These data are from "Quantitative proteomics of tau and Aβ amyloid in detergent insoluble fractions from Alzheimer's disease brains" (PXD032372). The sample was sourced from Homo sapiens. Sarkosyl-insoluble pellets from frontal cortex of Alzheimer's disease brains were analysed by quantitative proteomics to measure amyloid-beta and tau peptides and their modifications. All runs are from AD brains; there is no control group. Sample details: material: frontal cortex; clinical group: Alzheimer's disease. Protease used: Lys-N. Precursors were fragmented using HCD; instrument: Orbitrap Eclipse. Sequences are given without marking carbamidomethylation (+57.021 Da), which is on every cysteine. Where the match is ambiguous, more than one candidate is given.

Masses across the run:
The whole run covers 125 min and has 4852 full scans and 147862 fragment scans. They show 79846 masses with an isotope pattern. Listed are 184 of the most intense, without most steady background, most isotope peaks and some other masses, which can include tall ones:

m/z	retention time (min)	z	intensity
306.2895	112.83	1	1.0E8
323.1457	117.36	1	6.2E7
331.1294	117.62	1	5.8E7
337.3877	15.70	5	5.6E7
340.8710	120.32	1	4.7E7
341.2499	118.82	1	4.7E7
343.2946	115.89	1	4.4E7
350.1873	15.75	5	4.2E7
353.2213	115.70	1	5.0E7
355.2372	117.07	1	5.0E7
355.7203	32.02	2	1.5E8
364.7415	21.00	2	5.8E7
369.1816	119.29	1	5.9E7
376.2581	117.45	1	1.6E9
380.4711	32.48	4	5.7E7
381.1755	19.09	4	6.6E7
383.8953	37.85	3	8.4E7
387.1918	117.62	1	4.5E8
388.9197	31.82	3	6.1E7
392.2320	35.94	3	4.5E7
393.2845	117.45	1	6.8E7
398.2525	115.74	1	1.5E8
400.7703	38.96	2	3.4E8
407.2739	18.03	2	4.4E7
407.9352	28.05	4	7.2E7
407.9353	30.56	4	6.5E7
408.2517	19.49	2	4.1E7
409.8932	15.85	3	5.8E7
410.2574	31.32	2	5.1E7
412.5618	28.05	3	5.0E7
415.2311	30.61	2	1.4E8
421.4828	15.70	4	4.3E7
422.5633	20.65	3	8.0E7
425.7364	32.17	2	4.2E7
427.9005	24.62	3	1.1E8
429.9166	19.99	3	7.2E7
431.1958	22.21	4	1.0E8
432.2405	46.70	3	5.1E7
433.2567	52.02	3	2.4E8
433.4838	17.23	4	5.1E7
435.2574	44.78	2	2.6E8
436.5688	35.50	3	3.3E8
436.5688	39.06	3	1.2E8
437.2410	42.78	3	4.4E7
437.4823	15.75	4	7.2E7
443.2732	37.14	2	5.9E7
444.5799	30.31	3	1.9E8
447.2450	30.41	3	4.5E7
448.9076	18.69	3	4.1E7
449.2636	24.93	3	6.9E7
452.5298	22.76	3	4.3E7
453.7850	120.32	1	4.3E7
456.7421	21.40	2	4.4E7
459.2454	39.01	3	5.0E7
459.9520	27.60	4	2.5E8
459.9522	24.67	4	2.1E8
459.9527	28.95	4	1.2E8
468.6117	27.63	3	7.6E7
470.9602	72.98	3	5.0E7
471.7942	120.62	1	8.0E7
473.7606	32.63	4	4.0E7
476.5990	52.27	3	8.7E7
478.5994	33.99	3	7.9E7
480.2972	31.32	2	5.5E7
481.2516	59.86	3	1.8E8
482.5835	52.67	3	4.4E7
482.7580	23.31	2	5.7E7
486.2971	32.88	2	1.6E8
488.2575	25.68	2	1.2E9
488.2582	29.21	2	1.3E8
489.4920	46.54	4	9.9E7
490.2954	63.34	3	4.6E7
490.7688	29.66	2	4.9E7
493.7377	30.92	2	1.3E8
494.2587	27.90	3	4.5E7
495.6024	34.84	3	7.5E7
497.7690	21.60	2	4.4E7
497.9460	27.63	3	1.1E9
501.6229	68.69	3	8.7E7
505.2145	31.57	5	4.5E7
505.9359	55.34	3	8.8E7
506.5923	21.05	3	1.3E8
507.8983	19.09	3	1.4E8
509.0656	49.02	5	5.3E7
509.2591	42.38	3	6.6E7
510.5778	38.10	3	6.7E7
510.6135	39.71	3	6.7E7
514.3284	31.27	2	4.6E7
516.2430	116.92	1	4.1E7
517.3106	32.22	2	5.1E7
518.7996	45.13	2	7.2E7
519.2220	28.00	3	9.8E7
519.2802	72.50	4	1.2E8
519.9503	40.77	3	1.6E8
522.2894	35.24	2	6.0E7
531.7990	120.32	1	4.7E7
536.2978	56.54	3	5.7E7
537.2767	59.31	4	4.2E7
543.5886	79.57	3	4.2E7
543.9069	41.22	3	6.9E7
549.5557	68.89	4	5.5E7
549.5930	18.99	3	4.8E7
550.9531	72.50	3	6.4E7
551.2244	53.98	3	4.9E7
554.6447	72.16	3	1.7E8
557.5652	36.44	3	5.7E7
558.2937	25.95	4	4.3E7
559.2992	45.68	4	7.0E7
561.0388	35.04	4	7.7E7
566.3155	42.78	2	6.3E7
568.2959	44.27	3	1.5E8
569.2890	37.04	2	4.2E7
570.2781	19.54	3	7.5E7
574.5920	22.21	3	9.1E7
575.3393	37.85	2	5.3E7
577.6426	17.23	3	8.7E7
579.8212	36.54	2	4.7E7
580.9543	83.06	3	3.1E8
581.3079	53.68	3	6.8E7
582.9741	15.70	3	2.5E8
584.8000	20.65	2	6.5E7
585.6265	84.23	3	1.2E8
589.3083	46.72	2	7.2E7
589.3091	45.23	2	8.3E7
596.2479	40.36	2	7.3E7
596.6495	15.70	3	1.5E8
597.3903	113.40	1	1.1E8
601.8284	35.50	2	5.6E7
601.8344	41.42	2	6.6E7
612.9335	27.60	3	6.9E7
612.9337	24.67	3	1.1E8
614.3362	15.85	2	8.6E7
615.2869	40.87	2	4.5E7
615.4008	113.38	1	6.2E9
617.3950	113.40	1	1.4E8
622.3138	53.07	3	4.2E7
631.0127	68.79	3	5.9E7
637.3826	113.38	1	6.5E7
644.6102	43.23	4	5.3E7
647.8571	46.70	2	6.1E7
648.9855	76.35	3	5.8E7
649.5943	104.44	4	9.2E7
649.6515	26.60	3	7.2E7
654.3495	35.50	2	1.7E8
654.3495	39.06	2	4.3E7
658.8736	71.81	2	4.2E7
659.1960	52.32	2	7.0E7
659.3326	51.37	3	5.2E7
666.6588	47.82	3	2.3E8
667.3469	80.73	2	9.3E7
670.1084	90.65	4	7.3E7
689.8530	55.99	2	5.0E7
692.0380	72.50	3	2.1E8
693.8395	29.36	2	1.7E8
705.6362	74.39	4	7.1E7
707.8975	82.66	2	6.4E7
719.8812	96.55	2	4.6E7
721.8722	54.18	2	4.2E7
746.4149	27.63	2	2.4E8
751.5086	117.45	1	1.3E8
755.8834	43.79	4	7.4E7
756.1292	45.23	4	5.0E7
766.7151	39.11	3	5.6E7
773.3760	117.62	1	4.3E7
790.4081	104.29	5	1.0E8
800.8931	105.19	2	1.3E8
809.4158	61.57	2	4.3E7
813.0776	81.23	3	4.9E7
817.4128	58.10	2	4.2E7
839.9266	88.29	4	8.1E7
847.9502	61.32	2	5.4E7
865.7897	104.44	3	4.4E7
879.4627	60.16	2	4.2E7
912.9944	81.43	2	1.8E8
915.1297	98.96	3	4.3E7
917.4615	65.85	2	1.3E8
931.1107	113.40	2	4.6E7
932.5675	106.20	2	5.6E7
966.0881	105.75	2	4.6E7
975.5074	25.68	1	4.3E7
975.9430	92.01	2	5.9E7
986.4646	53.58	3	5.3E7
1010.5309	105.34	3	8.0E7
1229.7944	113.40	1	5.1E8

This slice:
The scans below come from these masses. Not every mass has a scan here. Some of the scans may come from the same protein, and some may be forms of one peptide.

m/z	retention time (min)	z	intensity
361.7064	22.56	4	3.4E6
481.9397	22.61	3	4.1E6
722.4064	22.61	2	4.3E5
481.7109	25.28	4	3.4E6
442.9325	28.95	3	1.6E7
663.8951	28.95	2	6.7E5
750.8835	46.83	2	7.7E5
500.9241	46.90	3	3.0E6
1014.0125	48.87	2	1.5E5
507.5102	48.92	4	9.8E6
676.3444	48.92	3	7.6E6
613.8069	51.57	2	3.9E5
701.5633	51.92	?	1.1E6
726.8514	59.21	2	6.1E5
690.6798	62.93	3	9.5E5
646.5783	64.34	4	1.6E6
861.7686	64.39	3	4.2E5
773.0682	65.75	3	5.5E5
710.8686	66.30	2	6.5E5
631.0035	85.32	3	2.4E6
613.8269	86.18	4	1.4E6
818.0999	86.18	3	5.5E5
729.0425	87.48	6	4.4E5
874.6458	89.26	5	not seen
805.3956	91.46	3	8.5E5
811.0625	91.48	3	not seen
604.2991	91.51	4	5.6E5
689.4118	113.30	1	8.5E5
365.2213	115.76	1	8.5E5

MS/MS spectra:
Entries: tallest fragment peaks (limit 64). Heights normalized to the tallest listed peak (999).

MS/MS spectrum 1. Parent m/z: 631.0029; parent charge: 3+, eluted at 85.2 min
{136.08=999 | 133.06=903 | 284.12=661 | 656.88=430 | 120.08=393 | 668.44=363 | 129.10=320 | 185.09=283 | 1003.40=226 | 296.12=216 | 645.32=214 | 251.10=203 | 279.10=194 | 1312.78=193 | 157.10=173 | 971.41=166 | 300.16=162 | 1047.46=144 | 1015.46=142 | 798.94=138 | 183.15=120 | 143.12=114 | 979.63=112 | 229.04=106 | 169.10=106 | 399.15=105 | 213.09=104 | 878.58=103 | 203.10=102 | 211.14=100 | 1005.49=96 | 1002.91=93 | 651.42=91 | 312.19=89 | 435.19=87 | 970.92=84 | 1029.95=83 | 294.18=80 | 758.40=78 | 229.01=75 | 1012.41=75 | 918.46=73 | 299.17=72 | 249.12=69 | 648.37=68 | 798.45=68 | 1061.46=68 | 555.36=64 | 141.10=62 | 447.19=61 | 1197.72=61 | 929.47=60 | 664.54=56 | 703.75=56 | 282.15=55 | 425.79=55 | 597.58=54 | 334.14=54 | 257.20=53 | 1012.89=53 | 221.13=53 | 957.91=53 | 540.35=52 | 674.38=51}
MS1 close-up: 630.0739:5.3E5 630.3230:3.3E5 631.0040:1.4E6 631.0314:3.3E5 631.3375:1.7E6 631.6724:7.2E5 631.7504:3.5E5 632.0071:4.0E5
Peptide: KKQGLLPLTFADPADYN - 99%
Source protein: Aconitate hydratase, mitochondrial (ACO2, Q99798)
Peak assignments:
| m/z | ion |
|---|---|
| 133.06 | y1 |
| 296.12 | y2 |
| 257.20 | b2 |
| 129.10 | b2++ |
| 555.36 | b5 |
| 668.44 | b6 |
| 878.58 | b8 |
| 979.63 | b9 |
| 1197.72 | b11 |
| 1312.78 | b12 |
| 656.88 | b12++ |
| 798.45 | b15++ |
| 279.10 | y2-NH3 |
| 651.42 | b6-NH3 |
| 648.37 | b12-NH3++ |
| 141.10 | int PA-CO |
| 169.10 | int PA |
| 183.15 | int LP-CO |
| 185.09 | int DP-CO |
| 211.14 | int LP |
| 213.09 | int DP |
| 221.13 | int TF-CO |
| 249.12 | int TF |
| 284.12 | int ADP |
| 294.18 | int PLT-H2O |
| 299.17 | int QGL |
| 312.19 | int PLT |
| 334.14 | int FAD |
| 399.15 | int DPAD |
| 645.32 | int PLTFAD |
| 120.08 | immonium F |
| 136.08 | immonium Y |

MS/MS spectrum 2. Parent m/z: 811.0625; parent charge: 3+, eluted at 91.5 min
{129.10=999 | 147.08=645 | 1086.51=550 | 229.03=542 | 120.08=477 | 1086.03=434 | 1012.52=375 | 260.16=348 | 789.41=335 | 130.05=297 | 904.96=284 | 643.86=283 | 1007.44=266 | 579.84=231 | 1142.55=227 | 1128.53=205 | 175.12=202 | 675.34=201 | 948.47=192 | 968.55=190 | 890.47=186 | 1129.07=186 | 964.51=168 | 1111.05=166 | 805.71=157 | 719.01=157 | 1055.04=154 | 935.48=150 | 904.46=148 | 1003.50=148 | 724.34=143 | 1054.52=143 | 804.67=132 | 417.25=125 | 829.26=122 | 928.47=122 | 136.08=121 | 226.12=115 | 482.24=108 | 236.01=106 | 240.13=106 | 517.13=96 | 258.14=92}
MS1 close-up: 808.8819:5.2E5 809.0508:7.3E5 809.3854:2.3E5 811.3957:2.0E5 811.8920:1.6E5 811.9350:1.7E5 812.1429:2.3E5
Peptide: KETTEESIKETERFVSEM[Oxidation]LQ isolated at M+1 - 60%
Source protein: Guanine deaminase (GDA, Q9Y2T3), if the peptide is right
Peak assignments:
| m/z | ion |
|---|---|
| 147.08 | y1 |
| 260.16 | y2 |
| 258.14 | b2 |
| 904.46 | b15++ |
| 1086.03 | b18++ |
| 1142.55 | b19++ |
| 130.05 | y1-NH3 |
| 240.13 | b2-H2O |
| 1003.50 | b17-H2O++ |
| 120.08 | immonium F |
| 904.96 | b15++ M+1 |

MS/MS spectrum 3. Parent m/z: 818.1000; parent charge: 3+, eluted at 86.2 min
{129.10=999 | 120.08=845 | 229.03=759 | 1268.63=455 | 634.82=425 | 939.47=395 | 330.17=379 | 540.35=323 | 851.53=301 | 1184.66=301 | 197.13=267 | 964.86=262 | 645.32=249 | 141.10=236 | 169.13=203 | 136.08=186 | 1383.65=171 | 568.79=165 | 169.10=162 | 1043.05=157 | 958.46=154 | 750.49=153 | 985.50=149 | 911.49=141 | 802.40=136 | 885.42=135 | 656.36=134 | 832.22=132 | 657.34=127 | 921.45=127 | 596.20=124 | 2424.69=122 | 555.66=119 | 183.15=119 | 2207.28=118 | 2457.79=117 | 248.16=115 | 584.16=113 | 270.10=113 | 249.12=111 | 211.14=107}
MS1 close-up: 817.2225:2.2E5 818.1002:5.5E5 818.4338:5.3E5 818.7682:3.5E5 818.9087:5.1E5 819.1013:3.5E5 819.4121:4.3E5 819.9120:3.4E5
Peptide: KQGLLPLTFADPADYNKIHPVD - 90%
Source protein: Aconitate hydratase, mitochondrial (ACO2, Q99798)
Peak assignments:
| m/z | ion |
|---|---|
| 330.17 | y3 |
| 985.50 | y8 |
| 1268.63 | y11 |
| 634.82 | y11++ |
| 1383.65 | y12 |
| 540.35 | b5 |
| 750.49 | b7 |
| 851.53 | b8 |
| 1184.66 | b11 |
| 120.08 | b2-H2O++ |
| 645.32 | int PLTFAD |
| 136.08 | immonium Y |

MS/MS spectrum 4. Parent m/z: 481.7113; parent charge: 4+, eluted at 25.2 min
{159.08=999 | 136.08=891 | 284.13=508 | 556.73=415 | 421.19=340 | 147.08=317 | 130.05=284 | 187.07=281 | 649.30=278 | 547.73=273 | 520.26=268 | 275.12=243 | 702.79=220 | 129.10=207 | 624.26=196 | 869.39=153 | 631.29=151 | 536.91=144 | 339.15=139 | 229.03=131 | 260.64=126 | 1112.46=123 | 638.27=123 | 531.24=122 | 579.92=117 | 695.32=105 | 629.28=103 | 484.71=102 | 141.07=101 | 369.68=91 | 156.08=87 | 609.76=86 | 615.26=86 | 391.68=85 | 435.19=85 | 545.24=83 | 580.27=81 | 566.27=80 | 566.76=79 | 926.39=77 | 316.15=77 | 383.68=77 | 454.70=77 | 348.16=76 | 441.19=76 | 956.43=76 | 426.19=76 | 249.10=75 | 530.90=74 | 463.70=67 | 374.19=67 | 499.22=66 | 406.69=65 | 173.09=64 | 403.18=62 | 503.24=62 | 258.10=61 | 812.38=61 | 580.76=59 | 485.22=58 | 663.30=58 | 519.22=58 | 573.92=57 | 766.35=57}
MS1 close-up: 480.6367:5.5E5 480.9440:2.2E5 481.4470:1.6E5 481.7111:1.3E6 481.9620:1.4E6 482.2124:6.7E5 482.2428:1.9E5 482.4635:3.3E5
Peptide: KPFKCSM[Oxidation]CDYASVEVS - 75%
Source protein: Transcriptional repressor CTCF (CTCF, P49711), if the peptide is right
Peak assignments:
| m/z | ion |
|---|---|
| 520.26 | y5 |
| 869.39 | y8 |
| 702.79 | b11++ |
| 530.90 | b13+++ |
| 316.15 | y3-H2O |
| 519.22 | b8-H2O++ |
| 136.08 | immonium Y |
| 531.24 | b13+++ M+1 |

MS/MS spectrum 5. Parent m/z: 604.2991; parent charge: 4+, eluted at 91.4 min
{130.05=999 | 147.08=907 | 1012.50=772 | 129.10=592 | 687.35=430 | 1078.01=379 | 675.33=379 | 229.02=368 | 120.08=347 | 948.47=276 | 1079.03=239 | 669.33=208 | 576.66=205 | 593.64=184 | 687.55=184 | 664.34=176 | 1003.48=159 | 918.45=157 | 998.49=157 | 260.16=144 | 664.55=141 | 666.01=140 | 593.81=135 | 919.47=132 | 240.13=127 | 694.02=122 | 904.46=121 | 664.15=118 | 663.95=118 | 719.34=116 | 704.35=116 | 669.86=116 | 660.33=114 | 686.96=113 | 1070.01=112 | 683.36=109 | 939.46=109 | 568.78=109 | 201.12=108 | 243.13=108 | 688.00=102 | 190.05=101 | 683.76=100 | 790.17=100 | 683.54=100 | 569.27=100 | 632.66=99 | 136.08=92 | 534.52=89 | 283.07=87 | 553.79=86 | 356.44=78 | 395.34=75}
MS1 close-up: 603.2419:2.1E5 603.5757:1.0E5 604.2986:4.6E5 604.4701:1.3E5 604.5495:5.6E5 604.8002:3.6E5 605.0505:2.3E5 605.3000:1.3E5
Peptide: KETTEESIKETERFVSEMLQ - 90%
Source protein: Guanine deaminase (GDA, Q9Y2T3)
Peak assignments:
| m/z | ion |
|---|---|
| 147.08 | y1 |
| 260.16 | y2 |
| 1079.03 | y18++ |
| 918.45 | b8 |
| 904.46 | b15++ |
| 1012.50 | b17++ |
| 675.33 | b17+++ |
| 1078.01 | b18++ |
| 130.05 | y1-NH3 |
| 243.13 | y2-NH3 |
| 1070.01 | y18-H2O++ |
| 240.13 | b2-H2O |
| 939.46 | b16-NH3++ |
| 1003.48 | b17-H2O++ |
| 201.12 | int SI |
| 120.08 | immonium F |

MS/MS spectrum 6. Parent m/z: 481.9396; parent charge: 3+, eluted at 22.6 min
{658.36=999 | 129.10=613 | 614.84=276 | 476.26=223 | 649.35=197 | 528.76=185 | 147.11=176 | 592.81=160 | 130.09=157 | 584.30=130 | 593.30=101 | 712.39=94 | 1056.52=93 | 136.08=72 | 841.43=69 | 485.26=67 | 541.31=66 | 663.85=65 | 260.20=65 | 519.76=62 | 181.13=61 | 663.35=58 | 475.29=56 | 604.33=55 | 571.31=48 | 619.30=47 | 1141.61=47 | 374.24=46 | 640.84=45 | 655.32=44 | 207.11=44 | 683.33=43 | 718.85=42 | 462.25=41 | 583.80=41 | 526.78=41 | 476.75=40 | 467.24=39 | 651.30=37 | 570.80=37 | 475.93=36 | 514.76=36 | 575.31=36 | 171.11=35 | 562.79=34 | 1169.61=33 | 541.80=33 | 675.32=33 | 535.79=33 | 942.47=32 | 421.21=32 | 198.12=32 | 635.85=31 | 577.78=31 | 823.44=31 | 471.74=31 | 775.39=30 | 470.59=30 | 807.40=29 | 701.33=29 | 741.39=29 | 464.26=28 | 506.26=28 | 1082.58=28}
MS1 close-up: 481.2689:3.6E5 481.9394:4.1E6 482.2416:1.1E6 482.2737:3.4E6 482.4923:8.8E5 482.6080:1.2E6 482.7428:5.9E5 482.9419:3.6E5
Peptide: KSFARIHETNLK - 99%
Source protein: Aconitate hydratase, mitochondrial (ACO2, Q99798)
Peak assignments:
| m/z | ion |
|---|---|
| 147.11 | y1 |
| 260.20 | y2 |
| 374.24 | y3 |
| 475.29 | y4 |
| 604.33 | y5 |
| 741.39 | y6 |
| 541.31 | y9++ |
| 614.84 | y10++ |
| 658.36 | y11++ |
| 535.79 | b9++ |
| 592.81 | b10++ |
| 649.35 | b11++ |
| 129.10 | y1-H2O |
| 130.09 | y1-NH3 |
| 198.12 | b2-H2O |
| 823.44 | b7-NH3 |
| 476.75 | b8-NH3++ |
| 526.78 | b9-H2O++ |
| 583.80 | b10-H2O++ |
| 584.30 | b10-NH3++ |
| 640.84 | b11-NH3++ |
| 475.93 | precursor-H2O+++ |
| 476.26 | precursor-NH3+++ |
| 462.25 | int SFAR |

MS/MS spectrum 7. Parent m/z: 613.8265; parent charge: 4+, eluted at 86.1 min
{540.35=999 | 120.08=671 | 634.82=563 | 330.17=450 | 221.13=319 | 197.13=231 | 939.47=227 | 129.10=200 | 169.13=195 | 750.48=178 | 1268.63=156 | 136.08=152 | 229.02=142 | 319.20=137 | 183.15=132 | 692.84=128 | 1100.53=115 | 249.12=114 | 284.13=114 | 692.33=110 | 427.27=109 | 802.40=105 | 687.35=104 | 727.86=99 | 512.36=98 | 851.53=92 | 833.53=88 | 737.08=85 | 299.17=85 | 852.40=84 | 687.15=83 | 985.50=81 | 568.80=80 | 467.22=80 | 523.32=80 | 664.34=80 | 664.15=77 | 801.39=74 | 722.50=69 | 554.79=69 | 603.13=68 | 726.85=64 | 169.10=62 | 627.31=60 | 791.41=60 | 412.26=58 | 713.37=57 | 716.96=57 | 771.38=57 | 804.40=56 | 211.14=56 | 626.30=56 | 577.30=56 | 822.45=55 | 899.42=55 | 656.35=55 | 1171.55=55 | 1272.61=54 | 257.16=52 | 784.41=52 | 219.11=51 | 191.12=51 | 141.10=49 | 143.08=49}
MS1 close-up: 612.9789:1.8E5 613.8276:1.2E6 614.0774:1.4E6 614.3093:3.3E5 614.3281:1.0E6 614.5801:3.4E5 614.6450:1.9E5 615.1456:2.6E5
Same neutral mass as scan 3, at another charge and at about the same time. Recurring here: that scan's b5, b7, b8, y3, y8, y11 and y11++.
Peptide: KQGLLPLTFADPADYNKIHPVD - 99%
Source protein: Aconitate hydratase, mitochondrial (ACO2, Q99798)
Peak assignments:
| m/z | ion |
|---|---|
| 330.17 | y3 |
| 467.22 | y4 |
| 822.45 | y7 |
| 985.50 | y8 |
| 1100.53 | y9 |
| 1268.63 | y11 |
| 634.82 | y11++ |
| 692.33 | y12++ |
| 727.86 | y13++ |
| 801.39 | y14++ |
| 257.16 | b2 |
| 427.27 | b4 |
| 540.35 | b5 |
| 319.20 | b6++ |
| 750.48 | b7 |
| 851.53 | b8 |
| 626.30 | y11-NH3++ |
| 120.08 | b2-H2O++ |
| 523.32 | b5-NH3 |
| 833.53 | b8-H2O |
| 512.36 | a5 |
| 722.50 | a7 |
| 141.10 | int PA-CO |
| 169.10 | int PA |
| 169.13 | int PV-CO |
| 183.15 | int LP-CO |
| 191.12 | int FA-CO |
| 197.13 | int PV |
| 211.14 | int LP |
| 219.11 | int FA |
| 221.13 | int TF-CO |
| 249.12 | int TF |
| 284.13 | int ADP |
| 299.17 | int QGL |
| 412.26 | int QGLL |
| 136.08 | immonium Y |
| 692.84 | y12++ M+1 |

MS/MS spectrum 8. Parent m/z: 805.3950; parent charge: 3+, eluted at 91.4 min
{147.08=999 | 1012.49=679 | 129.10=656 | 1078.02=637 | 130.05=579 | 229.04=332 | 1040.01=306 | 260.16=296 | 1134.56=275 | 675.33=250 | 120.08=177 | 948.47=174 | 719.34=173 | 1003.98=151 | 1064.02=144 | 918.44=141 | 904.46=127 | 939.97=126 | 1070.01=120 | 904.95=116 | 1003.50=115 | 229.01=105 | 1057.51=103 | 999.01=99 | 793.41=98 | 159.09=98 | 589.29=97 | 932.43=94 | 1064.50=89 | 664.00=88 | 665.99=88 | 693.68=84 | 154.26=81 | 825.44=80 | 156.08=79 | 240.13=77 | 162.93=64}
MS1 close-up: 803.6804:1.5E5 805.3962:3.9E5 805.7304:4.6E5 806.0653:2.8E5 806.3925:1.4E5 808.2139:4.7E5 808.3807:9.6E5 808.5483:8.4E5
The same neutral mass as scan 5, in a different charge state and at about the same time. The peaks in common include that scan's b8, b15++, b17++, b18++, y1 and y2.
Peptide: KETTEESIKETERFVSEMLQ - 90%
Source protein: Guanine deaminase (GDA, Q9Y2T3)
Peak assignments:
| m/z | ion |
|---|---|
| 147.08 | y1 |
| 260.16 | y2 |
| 589.29 | b5 |
| 918.44 | b8 |
| 904.46 | b15++ |
| 1012.49 | b17++ |
| 1078.02 | b18++ |
| 1134.56 | b19++ |
| 130.05 | y1-NH3 |
| 240.13 | b2-H2O |
| 1003.50 | b17-H2O++ |
| 1003.98 | b17-NH3++ |
| 120.08 | immonium F |

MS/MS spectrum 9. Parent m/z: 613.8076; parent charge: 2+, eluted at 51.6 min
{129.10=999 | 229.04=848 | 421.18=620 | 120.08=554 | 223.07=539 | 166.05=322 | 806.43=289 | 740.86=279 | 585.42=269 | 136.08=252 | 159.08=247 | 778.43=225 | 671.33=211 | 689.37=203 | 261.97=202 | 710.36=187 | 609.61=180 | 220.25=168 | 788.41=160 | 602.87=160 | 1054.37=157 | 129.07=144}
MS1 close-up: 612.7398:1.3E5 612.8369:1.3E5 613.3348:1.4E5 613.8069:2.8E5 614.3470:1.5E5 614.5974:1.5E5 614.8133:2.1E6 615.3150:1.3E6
Peptide: KVSFTGSVPTGM[Oxidation] - 90%
Source protein: 4-trimethylaminobutyraldehyde dehydrogenase (ALDH9A1, P49189)
Peak assignments:
| m/z | ion |
|---|---|
| 166.05 | y1 |
| 223.07 | y2 |
| 421.18 | y4 |
| 806.43 | b8 |
| 159.08 | y2-CH4SO |
| 689.37 | b7-H2O |
| 788.41 | b8-H2O |
| 120.08 | immonium F |

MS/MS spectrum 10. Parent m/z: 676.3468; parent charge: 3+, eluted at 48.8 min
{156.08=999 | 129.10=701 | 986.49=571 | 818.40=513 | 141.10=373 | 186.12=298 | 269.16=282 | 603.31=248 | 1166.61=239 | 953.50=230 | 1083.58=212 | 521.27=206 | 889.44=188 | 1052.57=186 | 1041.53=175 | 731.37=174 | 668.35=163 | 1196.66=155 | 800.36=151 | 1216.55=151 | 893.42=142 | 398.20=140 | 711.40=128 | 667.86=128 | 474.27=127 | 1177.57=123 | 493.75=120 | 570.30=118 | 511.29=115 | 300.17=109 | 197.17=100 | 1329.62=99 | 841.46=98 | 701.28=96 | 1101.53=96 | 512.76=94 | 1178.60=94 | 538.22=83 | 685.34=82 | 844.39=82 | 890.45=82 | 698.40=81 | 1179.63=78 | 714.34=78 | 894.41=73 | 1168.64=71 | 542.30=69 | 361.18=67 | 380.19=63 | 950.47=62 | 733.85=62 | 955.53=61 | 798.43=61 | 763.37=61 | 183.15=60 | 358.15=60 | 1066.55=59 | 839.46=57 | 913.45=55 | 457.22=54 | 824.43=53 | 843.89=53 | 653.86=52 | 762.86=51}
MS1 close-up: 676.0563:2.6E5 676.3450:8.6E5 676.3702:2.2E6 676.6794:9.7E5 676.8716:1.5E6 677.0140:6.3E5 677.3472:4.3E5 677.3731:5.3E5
Peptide: KIVYGHLDDPASQEIERG - 99%
Source protein: Aconitate hydratase, mitochondrial (ACO2, Q99798)
Peak assignments:
| m/z | ion |
|---|---|
| 361.18 | y3 |
| 474.27 | y4 |
| 603.31 | y5 |
| 731.37 | y6 |
| 818.40 | y7 |
| 889.44 | y8 |
| 986.49 | y9 |
| 493.75 | y9++ |
| 1101.53 | y10 |
| 1216.55 | y11 |
| 1329.62 | y12 |
| 733.85 | y13++ |
| 843.89 | y15++ |
| 893.42 | y16++ |
| 698.40 | b6 |
| 1041.53 | b9 |
| 521.27 | b9++ |
| 714.34 | y6-NH3 |
| 512.76 | b9-NH3++ |
| 358.15 | int YGH |
| 844.39 | y15++ M+1 |

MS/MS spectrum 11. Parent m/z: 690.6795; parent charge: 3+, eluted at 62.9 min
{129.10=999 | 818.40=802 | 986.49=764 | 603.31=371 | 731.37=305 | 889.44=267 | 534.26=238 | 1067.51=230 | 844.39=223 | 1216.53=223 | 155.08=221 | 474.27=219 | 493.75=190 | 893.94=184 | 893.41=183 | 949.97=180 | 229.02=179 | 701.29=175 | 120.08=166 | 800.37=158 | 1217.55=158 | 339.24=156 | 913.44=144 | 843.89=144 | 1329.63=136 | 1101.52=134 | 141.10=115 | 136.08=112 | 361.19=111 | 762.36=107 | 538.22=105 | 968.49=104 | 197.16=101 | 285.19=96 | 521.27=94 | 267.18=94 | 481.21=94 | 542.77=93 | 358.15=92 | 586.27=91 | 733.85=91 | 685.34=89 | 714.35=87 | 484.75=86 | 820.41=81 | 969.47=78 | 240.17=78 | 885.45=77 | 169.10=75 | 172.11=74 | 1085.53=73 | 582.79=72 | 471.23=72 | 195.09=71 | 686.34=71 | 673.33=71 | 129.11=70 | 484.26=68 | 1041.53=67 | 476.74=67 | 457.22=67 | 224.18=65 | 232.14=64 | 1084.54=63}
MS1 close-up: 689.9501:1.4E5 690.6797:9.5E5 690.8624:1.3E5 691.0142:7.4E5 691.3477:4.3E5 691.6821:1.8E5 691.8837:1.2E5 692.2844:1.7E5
Relative to scan 10, the neutral mass is about 43.00 Da heavier. The peaks in common include that scan's y7, y8, y9, y9++, y10, y12, y13++ and y15++. Moved by the same mass, divided by the ion's charge: that scan's b9 to 1084.54, b9++ to 542.77.
Peptide: [Carbamyl]-KIVYGHLDDPASQEIERG - 85%
Source protein: Aconitate hydratase, mitochondrial (ACO2, Q99798)
Peak assignments:
| m/z | ion |
|---|---|
| 232.14 | y2 |
| 361.19 | y3 |
| 474.27 | y4 |
| 603.31 | y5 |
| 731.37 | y6 |
| 818.40 | y7 |
| 889.44 | y8 |
| 986.49 | y9 |
| 493.75 | y9++ |
| 1101.52 | y10 |
| 1329.63 | y12 |
| 733.85 | y13++ |
| 762.36 | y14++ |
| 843.89 | y15++ |
| 949.97 | y17++ |
| 172.11 | b1 |
| 285.19 | b2 |
| 1084.54 | b9 |
| 542.77 | b9++ |
| 714.35 | y6-NH3 |
| 968.49 | y9-H2O |
| 969.47 | y9-NH3 |
| 267.18 | b2-H2O |
| 476.74 | b8-NH3++ |
| 1067.51 | b9-NH3 |
| 534.26 | b9-NH3++ |
| 582.79 | b10-NH3++ |
| 141.10 | int PA-CO |
| 169.10 | int PA |
| 195.09 | int GH |
| 358.15 | int YGH |
| 457.22 | int VYGH |
| 471.23 | int YGHL |
| 481.21 | int HLDD |
| 129.11 | immonium R |
| 136.08 | immonium Y |
| 844.39 | y15++ M+1 |

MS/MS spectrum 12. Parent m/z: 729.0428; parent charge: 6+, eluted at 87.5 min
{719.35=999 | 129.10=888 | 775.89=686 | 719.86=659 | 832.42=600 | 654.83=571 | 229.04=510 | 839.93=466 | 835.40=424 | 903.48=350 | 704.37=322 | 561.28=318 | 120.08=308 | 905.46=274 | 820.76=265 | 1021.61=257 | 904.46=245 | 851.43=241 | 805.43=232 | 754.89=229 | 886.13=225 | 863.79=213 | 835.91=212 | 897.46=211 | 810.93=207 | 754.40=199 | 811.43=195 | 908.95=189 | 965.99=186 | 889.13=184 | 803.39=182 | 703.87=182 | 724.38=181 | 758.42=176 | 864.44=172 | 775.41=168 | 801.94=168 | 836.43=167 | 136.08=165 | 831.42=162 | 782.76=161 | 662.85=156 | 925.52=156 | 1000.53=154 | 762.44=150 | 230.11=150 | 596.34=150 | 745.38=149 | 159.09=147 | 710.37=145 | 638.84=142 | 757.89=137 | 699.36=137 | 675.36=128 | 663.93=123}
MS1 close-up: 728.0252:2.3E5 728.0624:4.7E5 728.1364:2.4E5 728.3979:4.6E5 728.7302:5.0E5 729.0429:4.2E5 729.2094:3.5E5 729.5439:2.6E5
Peptide: KCIIKHPNGTQETILLNHTFNETQIEWFRAGSALNRM isolated at M+1 - 80%
Source protein: Aconitate hydratase, mitochondrial (ACO2, Q99798), if the peptide is right
Peak assignments:
| m/z | ion |
|---|---|
| 654.83 | y11++ |
| 719.35 | y12++ |
| 775.89 | y13++ |
| 839.93 | y14++ |
| 803.39 | y20+++ |
| 703.87 | b12++ |
| 754.40 | b13++ |
| 810.93 | b14++ |
| 782.76 | b20+++ |
| 820.76 | b21+++ |
| 863.79 | b22+++ |
| 897.46 | b23+++ |
| 831.42 | y14-NH3++ |
| 762.44 | b6-H2O |
| 745.38 | b13-H2O++ |
| 801.94 | b14-H2O++ |
| 120.08 | immonium F |
| 159.09 | immonium W |
| 704.37 | b12++ M+1 |

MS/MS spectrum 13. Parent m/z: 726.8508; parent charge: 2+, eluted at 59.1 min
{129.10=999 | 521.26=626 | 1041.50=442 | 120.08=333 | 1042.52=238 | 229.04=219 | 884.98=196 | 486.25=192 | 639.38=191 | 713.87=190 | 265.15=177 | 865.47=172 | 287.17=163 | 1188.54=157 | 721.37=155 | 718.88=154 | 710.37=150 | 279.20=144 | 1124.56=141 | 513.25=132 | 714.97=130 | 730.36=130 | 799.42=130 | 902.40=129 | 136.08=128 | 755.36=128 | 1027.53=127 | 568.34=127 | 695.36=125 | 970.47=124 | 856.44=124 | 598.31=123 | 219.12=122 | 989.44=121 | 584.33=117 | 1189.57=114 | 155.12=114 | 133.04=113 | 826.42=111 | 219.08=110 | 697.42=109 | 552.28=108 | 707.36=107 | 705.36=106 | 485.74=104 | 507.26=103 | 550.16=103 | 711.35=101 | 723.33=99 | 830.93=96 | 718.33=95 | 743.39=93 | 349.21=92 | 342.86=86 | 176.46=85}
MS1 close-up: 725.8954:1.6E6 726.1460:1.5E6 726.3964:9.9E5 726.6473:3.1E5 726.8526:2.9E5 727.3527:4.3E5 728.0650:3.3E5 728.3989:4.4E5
Peptide: KSAPALACGNAM[Oxidation]VF - 99%
Source protein: 4-trimethylaminobutyraldehyde dehydrogenase (ALDH9A1, P49189)
Peak assignments:
| m/z | ion |
|---|---|
| 265.15 | y2 |
| 287.17 | b3 |
| 568.34 | b6 |
| 639.38 | b7 |
| 799.42 | b8 |
| 856.44 | b9 |
| 970.47 | b10 |
| 485.74 | b10++ |
| 1041.50 | b11 |
| 521.26 | b11++ |
| 1188.54 | b12 |
| 718.33 | precursor-NH3++ |
| 120.08 | immonium F |
| 133.04 | immonium C(cam) |

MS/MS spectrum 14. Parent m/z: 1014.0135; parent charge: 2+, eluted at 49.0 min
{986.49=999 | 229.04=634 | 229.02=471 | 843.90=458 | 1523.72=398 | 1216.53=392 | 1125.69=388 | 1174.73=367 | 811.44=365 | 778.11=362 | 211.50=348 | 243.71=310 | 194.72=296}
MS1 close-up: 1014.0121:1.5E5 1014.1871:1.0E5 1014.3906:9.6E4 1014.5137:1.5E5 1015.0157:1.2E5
Same neutral mass as scan 10, at another charge and at about the same time. Shared peaks include scan 10's y9, y11 and y15++.
Peptide: KIVYGHLDDPASQEIERG - 60%
Source protein: Aconitate hydratase, mitochondrial (ACO2, Q99798), if the peptide is right
Peak assignments:
| m/z | ion |
|---|---|
| 986.49 | y9 |
| 1216.53 | y11 |
| 1523.72 | y14 |
| 843.90 | y15++ |

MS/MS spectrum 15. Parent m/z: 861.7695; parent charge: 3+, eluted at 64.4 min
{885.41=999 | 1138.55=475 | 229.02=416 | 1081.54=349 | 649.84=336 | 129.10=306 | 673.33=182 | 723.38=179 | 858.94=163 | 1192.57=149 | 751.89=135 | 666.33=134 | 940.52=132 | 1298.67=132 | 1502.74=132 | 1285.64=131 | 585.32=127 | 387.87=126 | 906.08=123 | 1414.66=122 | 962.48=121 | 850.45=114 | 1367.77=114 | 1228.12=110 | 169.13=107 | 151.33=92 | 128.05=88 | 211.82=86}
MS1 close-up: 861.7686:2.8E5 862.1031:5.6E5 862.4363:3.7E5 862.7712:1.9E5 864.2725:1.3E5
Peptide: KANSVRNAVTQEFGPVPDTARYY - 90%
Source protein: Aconitate hydratase, mitochondrial (ACO2, Q99798)
Peak assignments:
| m/z | ion |
|---|---|
| 673.33 | y5 |
| 885.41 | y7 |
| 1081.54 | y9 |
| 1138.55 | y10 |
| 1285.64 | y11 |
| 1414.66 | y12 |
| 1192.57 | y21++ |
| 1228.12 | y22++ |
| 940.52 | b9 |
| 585.32 | b11++ |
| 1298.67 | b12 |
| 649.84 | b12++ |
| 723.38 | b13++ |
| 751.89 | b14++ |

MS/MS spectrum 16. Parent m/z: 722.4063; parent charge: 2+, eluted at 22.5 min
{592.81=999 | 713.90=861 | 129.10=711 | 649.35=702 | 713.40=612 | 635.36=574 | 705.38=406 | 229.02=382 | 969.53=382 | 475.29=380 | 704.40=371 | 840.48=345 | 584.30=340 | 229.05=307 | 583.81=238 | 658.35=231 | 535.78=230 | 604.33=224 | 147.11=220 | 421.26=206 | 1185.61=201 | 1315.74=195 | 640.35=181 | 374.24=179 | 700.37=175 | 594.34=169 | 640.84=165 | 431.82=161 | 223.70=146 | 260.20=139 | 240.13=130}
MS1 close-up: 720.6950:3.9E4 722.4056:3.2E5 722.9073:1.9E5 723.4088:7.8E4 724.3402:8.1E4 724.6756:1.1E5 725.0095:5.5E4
The same neutral mass as scan 6, in a different charge state and at about the same time. Shared peaks include that scan's b10++, b11++, y1, y2, y3, y4, y5 and y11++.
Peptide: KSFARIHETNLK - 99%
Source protein: Aconitate hydratase, mitochondrial (ACO2, Q99798)
Peak assignments:
| m/z | ion |
|---|---|
| 147.11 | y1 |
| 260.20 | y2 |
| 374.24 | y3 |
| 475.29 | y4 |
| 604.33 | y5 |
| 1315.74 | y11 |
| 658.35 | y11++ |
| 840.48 | b7 |
| 969.53 | b8 |
| 535.78 | b9++ |
| 592.81 | b10++ |
| 649.35 | b11++ |
| 129.10 | y1-H2O |
| 583.81 | b10-H2O++ |
| 584.30 | b10-NH3++ |
| 640.35 | b11-H2O++ |
| 640.84 | b11-NH3++ |
| 713.40 | precursor-H2O++ |
| 713.90 | precursor-NH3++ |

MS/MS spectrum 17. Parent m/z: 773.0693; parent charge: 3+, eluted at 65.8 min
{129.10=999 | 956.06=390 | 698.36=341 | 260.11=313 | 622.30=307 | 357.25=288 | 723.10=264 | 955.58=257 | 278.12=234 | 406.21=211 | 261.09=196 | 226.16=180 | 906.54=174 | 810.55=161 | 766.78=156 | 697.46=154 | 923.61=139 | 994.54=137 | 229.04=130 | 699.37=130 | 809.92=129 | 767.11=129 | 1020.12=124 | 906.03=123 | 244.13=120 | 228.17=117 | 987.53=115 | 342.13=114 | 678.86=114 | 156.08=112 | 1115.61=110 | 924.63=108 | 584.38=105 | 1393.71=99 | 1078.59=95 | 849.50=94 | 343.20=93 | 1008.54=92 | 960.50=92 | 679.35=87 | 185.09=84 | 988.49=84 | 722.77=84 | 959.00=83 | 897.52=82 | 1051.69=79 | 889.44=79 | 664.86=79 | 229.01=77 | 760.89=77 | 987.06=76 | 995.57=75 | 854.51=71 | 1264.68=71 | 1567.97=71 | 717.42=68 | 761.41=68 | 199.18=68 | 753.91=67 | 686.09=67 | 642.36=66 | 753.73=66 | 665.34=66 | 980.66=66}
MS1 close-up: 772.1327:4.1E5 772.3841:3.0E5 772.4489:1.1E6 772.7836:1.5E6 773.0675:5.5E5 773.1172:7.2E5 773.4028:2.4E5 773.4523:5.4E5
Peptide: KEQGAKVLCGGDIYVPEDPKL isolated at M+1 - 90%
Source protein: 4-trimethylaminobutyraldehyde dehydrogenase (ALDH9A1, P49189)
Peak assignments:
| m/z | ion |
|---|---|
| 357.25 | y3 |
| 960.50 | y8 |
| 642.36 | b6 |
| 854.51 | b8 |
| 622.30 | b12++ |
| 678.86 | b13++ |
| 809.92 | b15++ |
| 185.09 | b3-NH3++ |

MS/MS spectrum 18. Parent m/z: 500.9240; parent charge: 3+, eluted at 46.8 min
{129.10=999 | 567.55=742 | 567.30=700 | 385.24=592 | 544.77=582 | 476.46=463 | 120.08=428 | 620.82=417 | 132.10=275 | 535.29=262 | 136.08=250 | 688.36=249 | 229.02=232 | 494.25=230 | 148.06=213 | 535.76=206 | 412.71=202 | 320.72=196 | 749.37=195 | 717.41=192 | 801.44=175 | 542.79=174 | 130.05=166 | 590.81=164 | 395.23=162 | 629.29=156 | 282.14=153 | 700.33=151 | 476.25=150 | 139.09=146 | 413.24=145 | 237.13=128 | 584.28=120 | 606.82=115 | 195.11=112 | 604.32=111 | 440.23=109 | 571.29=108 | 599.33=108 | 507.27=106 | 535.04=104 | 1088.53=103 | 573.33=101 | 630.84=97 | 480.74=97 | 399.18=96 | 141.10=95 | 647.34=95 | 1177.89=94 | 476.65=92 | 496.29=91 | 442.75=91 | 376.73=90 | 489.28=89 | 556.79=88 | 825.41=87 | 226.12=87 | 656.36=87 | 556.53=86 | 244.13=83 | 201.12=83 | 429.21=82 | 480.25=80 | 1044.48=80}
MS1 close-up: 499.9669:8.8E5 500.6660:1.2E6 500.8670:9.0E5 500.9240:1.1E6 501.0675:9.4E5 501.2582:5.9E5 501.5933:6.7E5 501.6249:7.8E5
Peptide: KRPNPCAYTPPSL - 90%
Source protein: Protein phosphatase 1 regulatory subunit 1B (PPP1R1B, Q9UD71)
Peak assignments:
| m/z | ion |
|---|---|
| 132.10 | y1 |
| 413.24 | y4 |
| 496.29 | b4 |
| 412.71 | b7++ |
| 494.25 | b8++ |
| 1088.53 | b9 |
| 544.77 | b9++ |
| 201.12 | y2-H2O |
| 395.23 | y4-H2O |
| 535.76 | b9-H2O++ |
| 136.08 | immonium Y |

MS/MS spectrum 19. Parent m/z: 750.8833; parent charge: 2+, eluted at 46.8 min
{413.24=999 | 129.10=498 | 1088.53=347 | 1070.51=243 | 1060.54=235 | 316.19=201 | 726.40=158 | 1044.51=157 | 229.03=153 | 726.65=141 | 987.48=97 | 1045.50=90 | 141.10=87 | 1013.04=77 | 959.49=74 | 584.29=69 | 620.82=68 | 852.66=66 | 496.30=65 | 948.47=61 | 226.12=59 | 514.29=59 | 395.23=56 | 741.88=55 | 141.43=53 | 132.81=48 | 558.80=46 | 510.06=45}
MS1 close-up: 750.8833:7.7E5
Same neutral mass as scan 18, at another charge and at about the same time. The peaks in common include scan 18's b4, b9 and y4.
Peptide: KRPNPCAYTPPSL - 90%
Source protein: Protein phosphatase 1 regulatory subunit 1B (PPP1R1B, Q9UD71)
Peak assignments:
| m/z | ion |
|---|---|
| 316.19 | y3 |
| 413.24 | y4 |
| 514.29 | y5 |
| 496.30 | b4 |
| 987.48 | b8 |
| 1088.53 | b9 |
| 395.23 | y4-H2O |
| 1070.51 | b9-H2O |
| 584.29 | b10-H2O++ |
| 959.49 | a8 |
| 1060.54 | a9 |
| 741.88 | precursor-H2O++ |

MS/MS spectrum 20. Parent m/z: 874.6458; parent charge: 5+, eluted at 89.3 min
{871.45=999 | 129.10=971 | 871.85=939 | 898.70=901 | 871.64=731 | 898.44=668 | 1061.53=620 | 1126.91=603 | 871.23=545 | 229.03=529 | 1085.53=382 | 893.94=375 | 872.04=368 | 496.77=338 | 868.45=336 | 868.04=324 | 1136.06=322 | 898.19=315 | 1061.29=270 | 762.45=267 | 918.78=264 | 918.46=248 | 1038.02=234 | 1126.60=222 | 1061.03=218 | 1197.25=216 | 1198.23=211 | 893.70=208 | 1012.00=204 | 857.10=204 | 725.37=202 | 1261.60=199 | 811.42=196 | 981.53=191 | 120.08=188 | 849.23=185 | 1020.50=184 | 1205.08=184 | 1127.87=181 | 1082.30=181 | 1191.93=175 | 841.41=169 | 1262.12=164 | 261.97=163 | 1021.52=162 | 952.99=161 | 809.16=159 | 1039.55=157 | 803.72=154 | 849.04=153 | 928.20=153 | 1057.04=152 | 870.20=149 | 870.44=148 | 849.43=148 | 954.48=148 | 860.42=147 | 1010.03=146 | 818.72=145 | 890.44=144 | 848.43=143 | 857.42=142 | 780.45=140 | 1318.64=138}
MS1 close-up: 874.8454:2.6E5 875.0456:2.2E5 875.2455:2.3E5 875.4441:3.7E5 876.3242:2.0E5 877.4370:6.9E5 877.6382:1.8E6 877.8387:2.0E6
Peptide: KCIIKHPN[Deamidated]GTQETILLNHTFNETQIEWFRAGSALNRM - 75%
Source protein: Aconitate hydratase, mitochondrial (ACO2, Q99798), if the peptide is right
Peak assignments:
| m/z | ion |
|---|---|
| 890.44 | y15++ |
| 1012.00 | y17++ |
| 1085.53 | y18++ |
| 1136.06 | y19++ |
| 1261.60 | y21++ |
| 841.41 | y21+++ |
| 954.48 | y24+++ |
| 1197.25 | y31+++ |
| 780.45 | b6 |
| 496.77 | b8++ |
| 811.42 | b14++ |
| 981.53 | b17++ |
| 762.45 | b6-H2O |
| 871.23 | precursor-NH3^5 |
| 120.08 | immonium F |

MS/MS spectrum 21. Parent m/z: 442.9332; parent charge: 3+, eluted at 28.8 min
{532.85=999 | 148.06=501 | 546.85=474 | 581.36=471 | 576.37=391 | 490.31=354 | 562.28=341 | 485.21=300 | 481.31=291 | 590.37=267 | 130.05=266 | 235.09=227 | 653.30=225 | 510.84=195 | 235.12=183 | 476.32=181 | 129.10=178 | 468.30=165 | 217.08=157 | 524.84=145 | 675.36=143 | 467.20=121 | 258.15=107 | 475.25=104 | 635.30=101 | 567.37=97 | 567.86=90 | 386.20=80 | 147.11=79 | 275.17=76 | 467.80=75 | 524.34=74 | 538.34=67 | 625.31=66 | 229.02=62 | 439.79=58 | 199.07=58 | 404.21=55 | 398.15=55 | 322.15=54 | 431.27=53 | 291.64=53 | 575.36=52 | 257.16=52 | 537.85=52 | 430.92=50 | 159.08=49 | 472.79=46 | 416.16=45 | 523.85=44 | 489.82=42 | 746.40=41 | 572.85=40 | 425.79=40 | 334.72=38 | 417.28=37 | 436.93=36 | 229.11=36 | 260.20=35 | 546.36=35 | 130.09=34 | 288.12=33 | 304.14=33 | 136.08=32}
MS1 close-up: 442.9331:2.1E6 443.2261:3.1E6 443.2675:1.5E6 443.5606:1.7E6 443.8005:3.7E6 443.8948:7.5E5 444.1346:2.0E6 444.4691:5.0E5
Peptide: KRLNRPLTLSE - 99%
Source protein: Aconitate hydratase, mitochondrial (ACO2, Q99798)
Peak assignments:
| m/z | ion |
|---|---|
| 148.06 | y1 |
| 235.09 | y2 |
| 334.72 | b5++ |
| 439.79 | b7++ |
| 490.31 | b8++ |
| 546.85 | b9++ |
| 590.37 | b10++ |
| 130.05 | y1-H2O |
| 217.08 | y2-H2O |
| 431.27 | b7-NH3++ |
| 481.31 | b8-H2O++ |
| 537.85 | b9-H2O++ |
| 538.34 | b9-NH3++ |
| 581.36 | b10-H2O++ |
| 436.93 | precursor-H2O+++ |

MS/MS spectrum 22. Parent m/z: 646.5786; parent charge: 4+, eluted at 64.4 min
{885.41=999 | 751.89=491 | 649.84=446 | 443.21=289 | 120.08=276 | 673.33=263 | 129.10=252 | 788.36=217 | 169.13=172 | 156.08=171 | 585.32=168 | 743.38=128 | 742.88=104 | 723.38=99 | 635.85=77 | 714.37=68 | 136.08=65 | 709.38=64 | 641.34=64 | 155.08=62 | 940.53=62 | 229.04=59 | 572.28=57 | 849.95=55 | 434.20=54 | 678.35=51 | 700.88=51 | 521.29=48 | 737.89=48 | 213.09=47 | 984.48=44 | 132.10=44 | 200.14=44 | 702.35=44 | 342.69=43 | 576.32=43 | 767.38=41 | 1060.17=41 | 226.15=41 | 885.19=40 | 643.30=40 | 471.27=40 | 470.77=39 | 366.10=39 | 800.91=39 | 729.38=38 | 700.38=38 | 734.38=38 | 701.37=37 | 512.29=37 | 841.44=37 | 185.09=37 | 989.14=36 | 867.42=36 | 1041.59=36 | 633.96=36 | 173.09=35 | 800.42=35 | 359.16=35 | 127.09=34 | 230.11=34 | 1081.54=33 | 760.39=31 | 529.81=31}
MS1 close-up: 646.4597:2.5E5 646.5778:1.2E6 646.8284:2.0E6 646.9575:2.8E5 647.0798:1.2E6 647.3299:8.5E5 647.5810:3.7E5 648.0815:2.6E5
The same neutral mass as scan 15, in a different charge state and at about the same time. The peaks in common include that scan's b9, b11++, b12++, b13++, b14++, y5, y7 and y9.
Peptide: KANSVRNAVTQEFGPVPDTARYY - 99%
Source protein: Aconitate hydratase, mitochondrial (ACO2, Q99798)
Peak assignments:
| m/z | ion |
|---|---|
| 572.28 | y4 |
| 673.33 | y5 |
| 788.36 | y6 |
| 885.41 | y7 |
| 443.21 | y7++ |
| 984.48 | y8 |
| 1081.54 | y9 |
| 200.14 | b2 |
| 940.53 | b9 |
| 470.77 | b9++ |
| 1041.59 | b10 |
| 521.29 | b10++ |
| 585.32 | b11++ |
| 649.84 | b12++ |
| 723.38 | b13++ |
| 751.89 | b14++ |
| 800.42 | b15++ |
| 849.95 | b16++ |
| 434.20 | y7-H2O++ |
| 512.29 | b10-H2O++ |
| 576.32 | b11-H2O++ |
| 641.34 | b12-NH3++ |
| 714.37 | b13-H2O++ |
| 742.88 | b14-H2O++ |
| 743.38 | b14-NH3++ |
| 841.44 | b16-NH3++ |
| 127.09 | int GP-CO |
| 155.08 | int GP |
| 173.09 | int TA |
| 185.09 | int PD-CO |
| 213.09 | int PD |
| 230.11 | int TQ |
| 359.16 | int TQE |
| 120.08 | immonium F |
| 136.08 | immonium Y |
| 471.27 | b9++ M+1 |
| 800.91 | b15++ M+1 |

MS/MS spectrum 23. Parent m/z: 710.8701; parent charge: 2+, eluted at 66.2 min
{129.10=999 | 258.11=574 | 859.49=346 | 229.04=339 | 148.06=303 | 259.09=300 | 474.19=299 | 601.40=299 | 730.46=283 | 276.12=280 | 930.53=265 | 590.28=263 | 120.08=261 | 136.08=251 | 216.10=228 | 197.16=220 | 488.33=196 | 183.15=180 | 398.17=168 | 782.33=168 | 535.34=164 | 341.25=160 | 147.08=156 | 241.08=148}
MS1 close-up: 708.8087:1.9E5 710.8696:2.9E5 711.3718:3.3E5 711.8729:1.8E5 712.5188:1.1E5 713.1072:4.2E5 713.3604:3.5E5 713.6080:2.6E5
Peptide: KIVFLEEASQQE - 99%
Source protein: Guanine deaminase (GDA, Q9Y2T3)
Peak assignments:
| m/z | ion |
|---|---|
| 148.06 | y1 |
| 276.12 | y2 |
| 341.25 | b3 |
| 488.33 | b4 |
| 601.40 | b5 |
| 730.46 | b6 |
| 859.49 | b7 |
| 930.53 | b8 |
| 258.11 | y2-H2O |
| 259.09 | y2-NH3 |
| 474.19 | y4-NH3 |
| 216.10 | int SQ |
| 120.08 | immonium F |

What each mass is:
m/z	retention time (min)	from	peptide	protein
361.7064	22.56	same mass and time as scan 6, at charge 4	KSFARIHETNLK	ACO2
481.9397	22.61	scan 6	KSFARIHETNLK	ACO2
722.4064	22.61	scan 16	KSFARIHETNLK	ACO2
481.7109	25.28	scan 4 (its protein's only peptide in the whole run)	KPFKCSM[Oxidation]CDYASVEVS (uncertain)	CTCF, if the peptide is right (rests on one peptide)
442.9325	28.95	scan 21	KRLNRPLTLSE	ACO2
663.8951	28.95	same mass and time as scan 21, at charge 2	KRLNRPLTLSE	ACO2
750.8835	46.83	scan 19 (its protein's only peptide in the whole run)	KRPNPCAYTPPSL	PPP1R1B (rests on one peptide)
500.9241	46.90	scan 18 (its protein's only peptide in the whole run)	KRPNPCAYTPPSL	PPP1R1B (rests on one peptide)
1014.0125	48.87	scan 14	KIVYGHLDDPASQEIERG (uncertain)	ACO2, if the peptide is right
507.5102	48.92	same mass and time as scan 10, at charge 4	KIVYGHLDDPASQEIERG	ACO2
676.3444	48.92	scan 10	KIVYGHLDDPASQEIERG	ACO2
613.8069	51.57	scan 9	KVSFTGSVPTGM[Oxidation]	ALDH9A1
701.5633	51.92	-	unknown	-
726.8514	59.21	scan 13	KSAPALACGNAM[Oxidation]VF	ALDH9A1
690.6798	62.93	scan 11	[Carbamyl]-KIVYGHLDDPASQEIERG	ACO2
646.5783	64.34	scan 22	KANSVRNAVTQEFGPVPDTARYY	ACO2
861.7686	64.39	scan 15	KANSVRNAVTQEFGPVPDTARYY	ACO2
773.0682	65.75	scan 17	KEQGAKVLCGGDIYVPEDPKL isolated at M+1	ALDH9A1
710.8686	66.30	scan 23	KIVFLEEASQQE	GDA
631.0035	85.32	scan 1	KKQGLLPLTFADPADYN	ACO2
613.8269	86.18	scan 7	KQGLLPLTFADPADYNKIHPVD	ACO2
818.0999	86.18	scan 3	KQGLLPLTFADPADYNKIHPVD	ACO2
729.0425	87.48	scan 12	KCIIKHPNGTQETILLNHTFNETQIEWFRAGSALNRM isolated at M+1 (uncertain)	ACO2, if the peptide is right
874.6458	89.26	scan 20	KCIIKHPN[Deamidated]GTQETILLNHTFNETQIEWFRAGSALNRM (uncertain)	ACO2, if the peptide is right
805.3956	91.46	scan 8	KETTEESIKETERFVSEMLQ	GDA
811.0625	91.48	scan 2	KETTEESIKETERFVSEM[Oxidation]LQ isolated at M+1 (uncertain)	GDA, if the peptide is right
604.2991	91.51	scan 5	KETTEESIKETERFVSEMLQ	GDA
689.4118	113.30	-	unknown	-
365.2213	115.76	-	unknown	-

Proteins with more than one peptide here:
- Scans 1, 3, 6, 7, 10, 11, 15, 16, 21 and 22: 6 peptides of Aconitate hydratase, mitochondrial (ACO2, Q99798). These scans cover residues 57-85, 628-650 and 689-722 of its 780 residues. Scans 12, 14 and 20 may belong here too.
- Scans 5, 8 and 23: 2 peptides of Guanine deaminase (GDA, Q9Y2T3). These scans cover residues 41-52 and 181-200 of its 454 residues. Scan 2 may belong here too.
- Scans 9, 13 and 17: 3 peptides of 4-trimethylaminobutyraldehyde dehydrogenase (ALDH9A1, P49189). These scans cover residues 166-179, 227-238 and 347-367 of its 494 residues.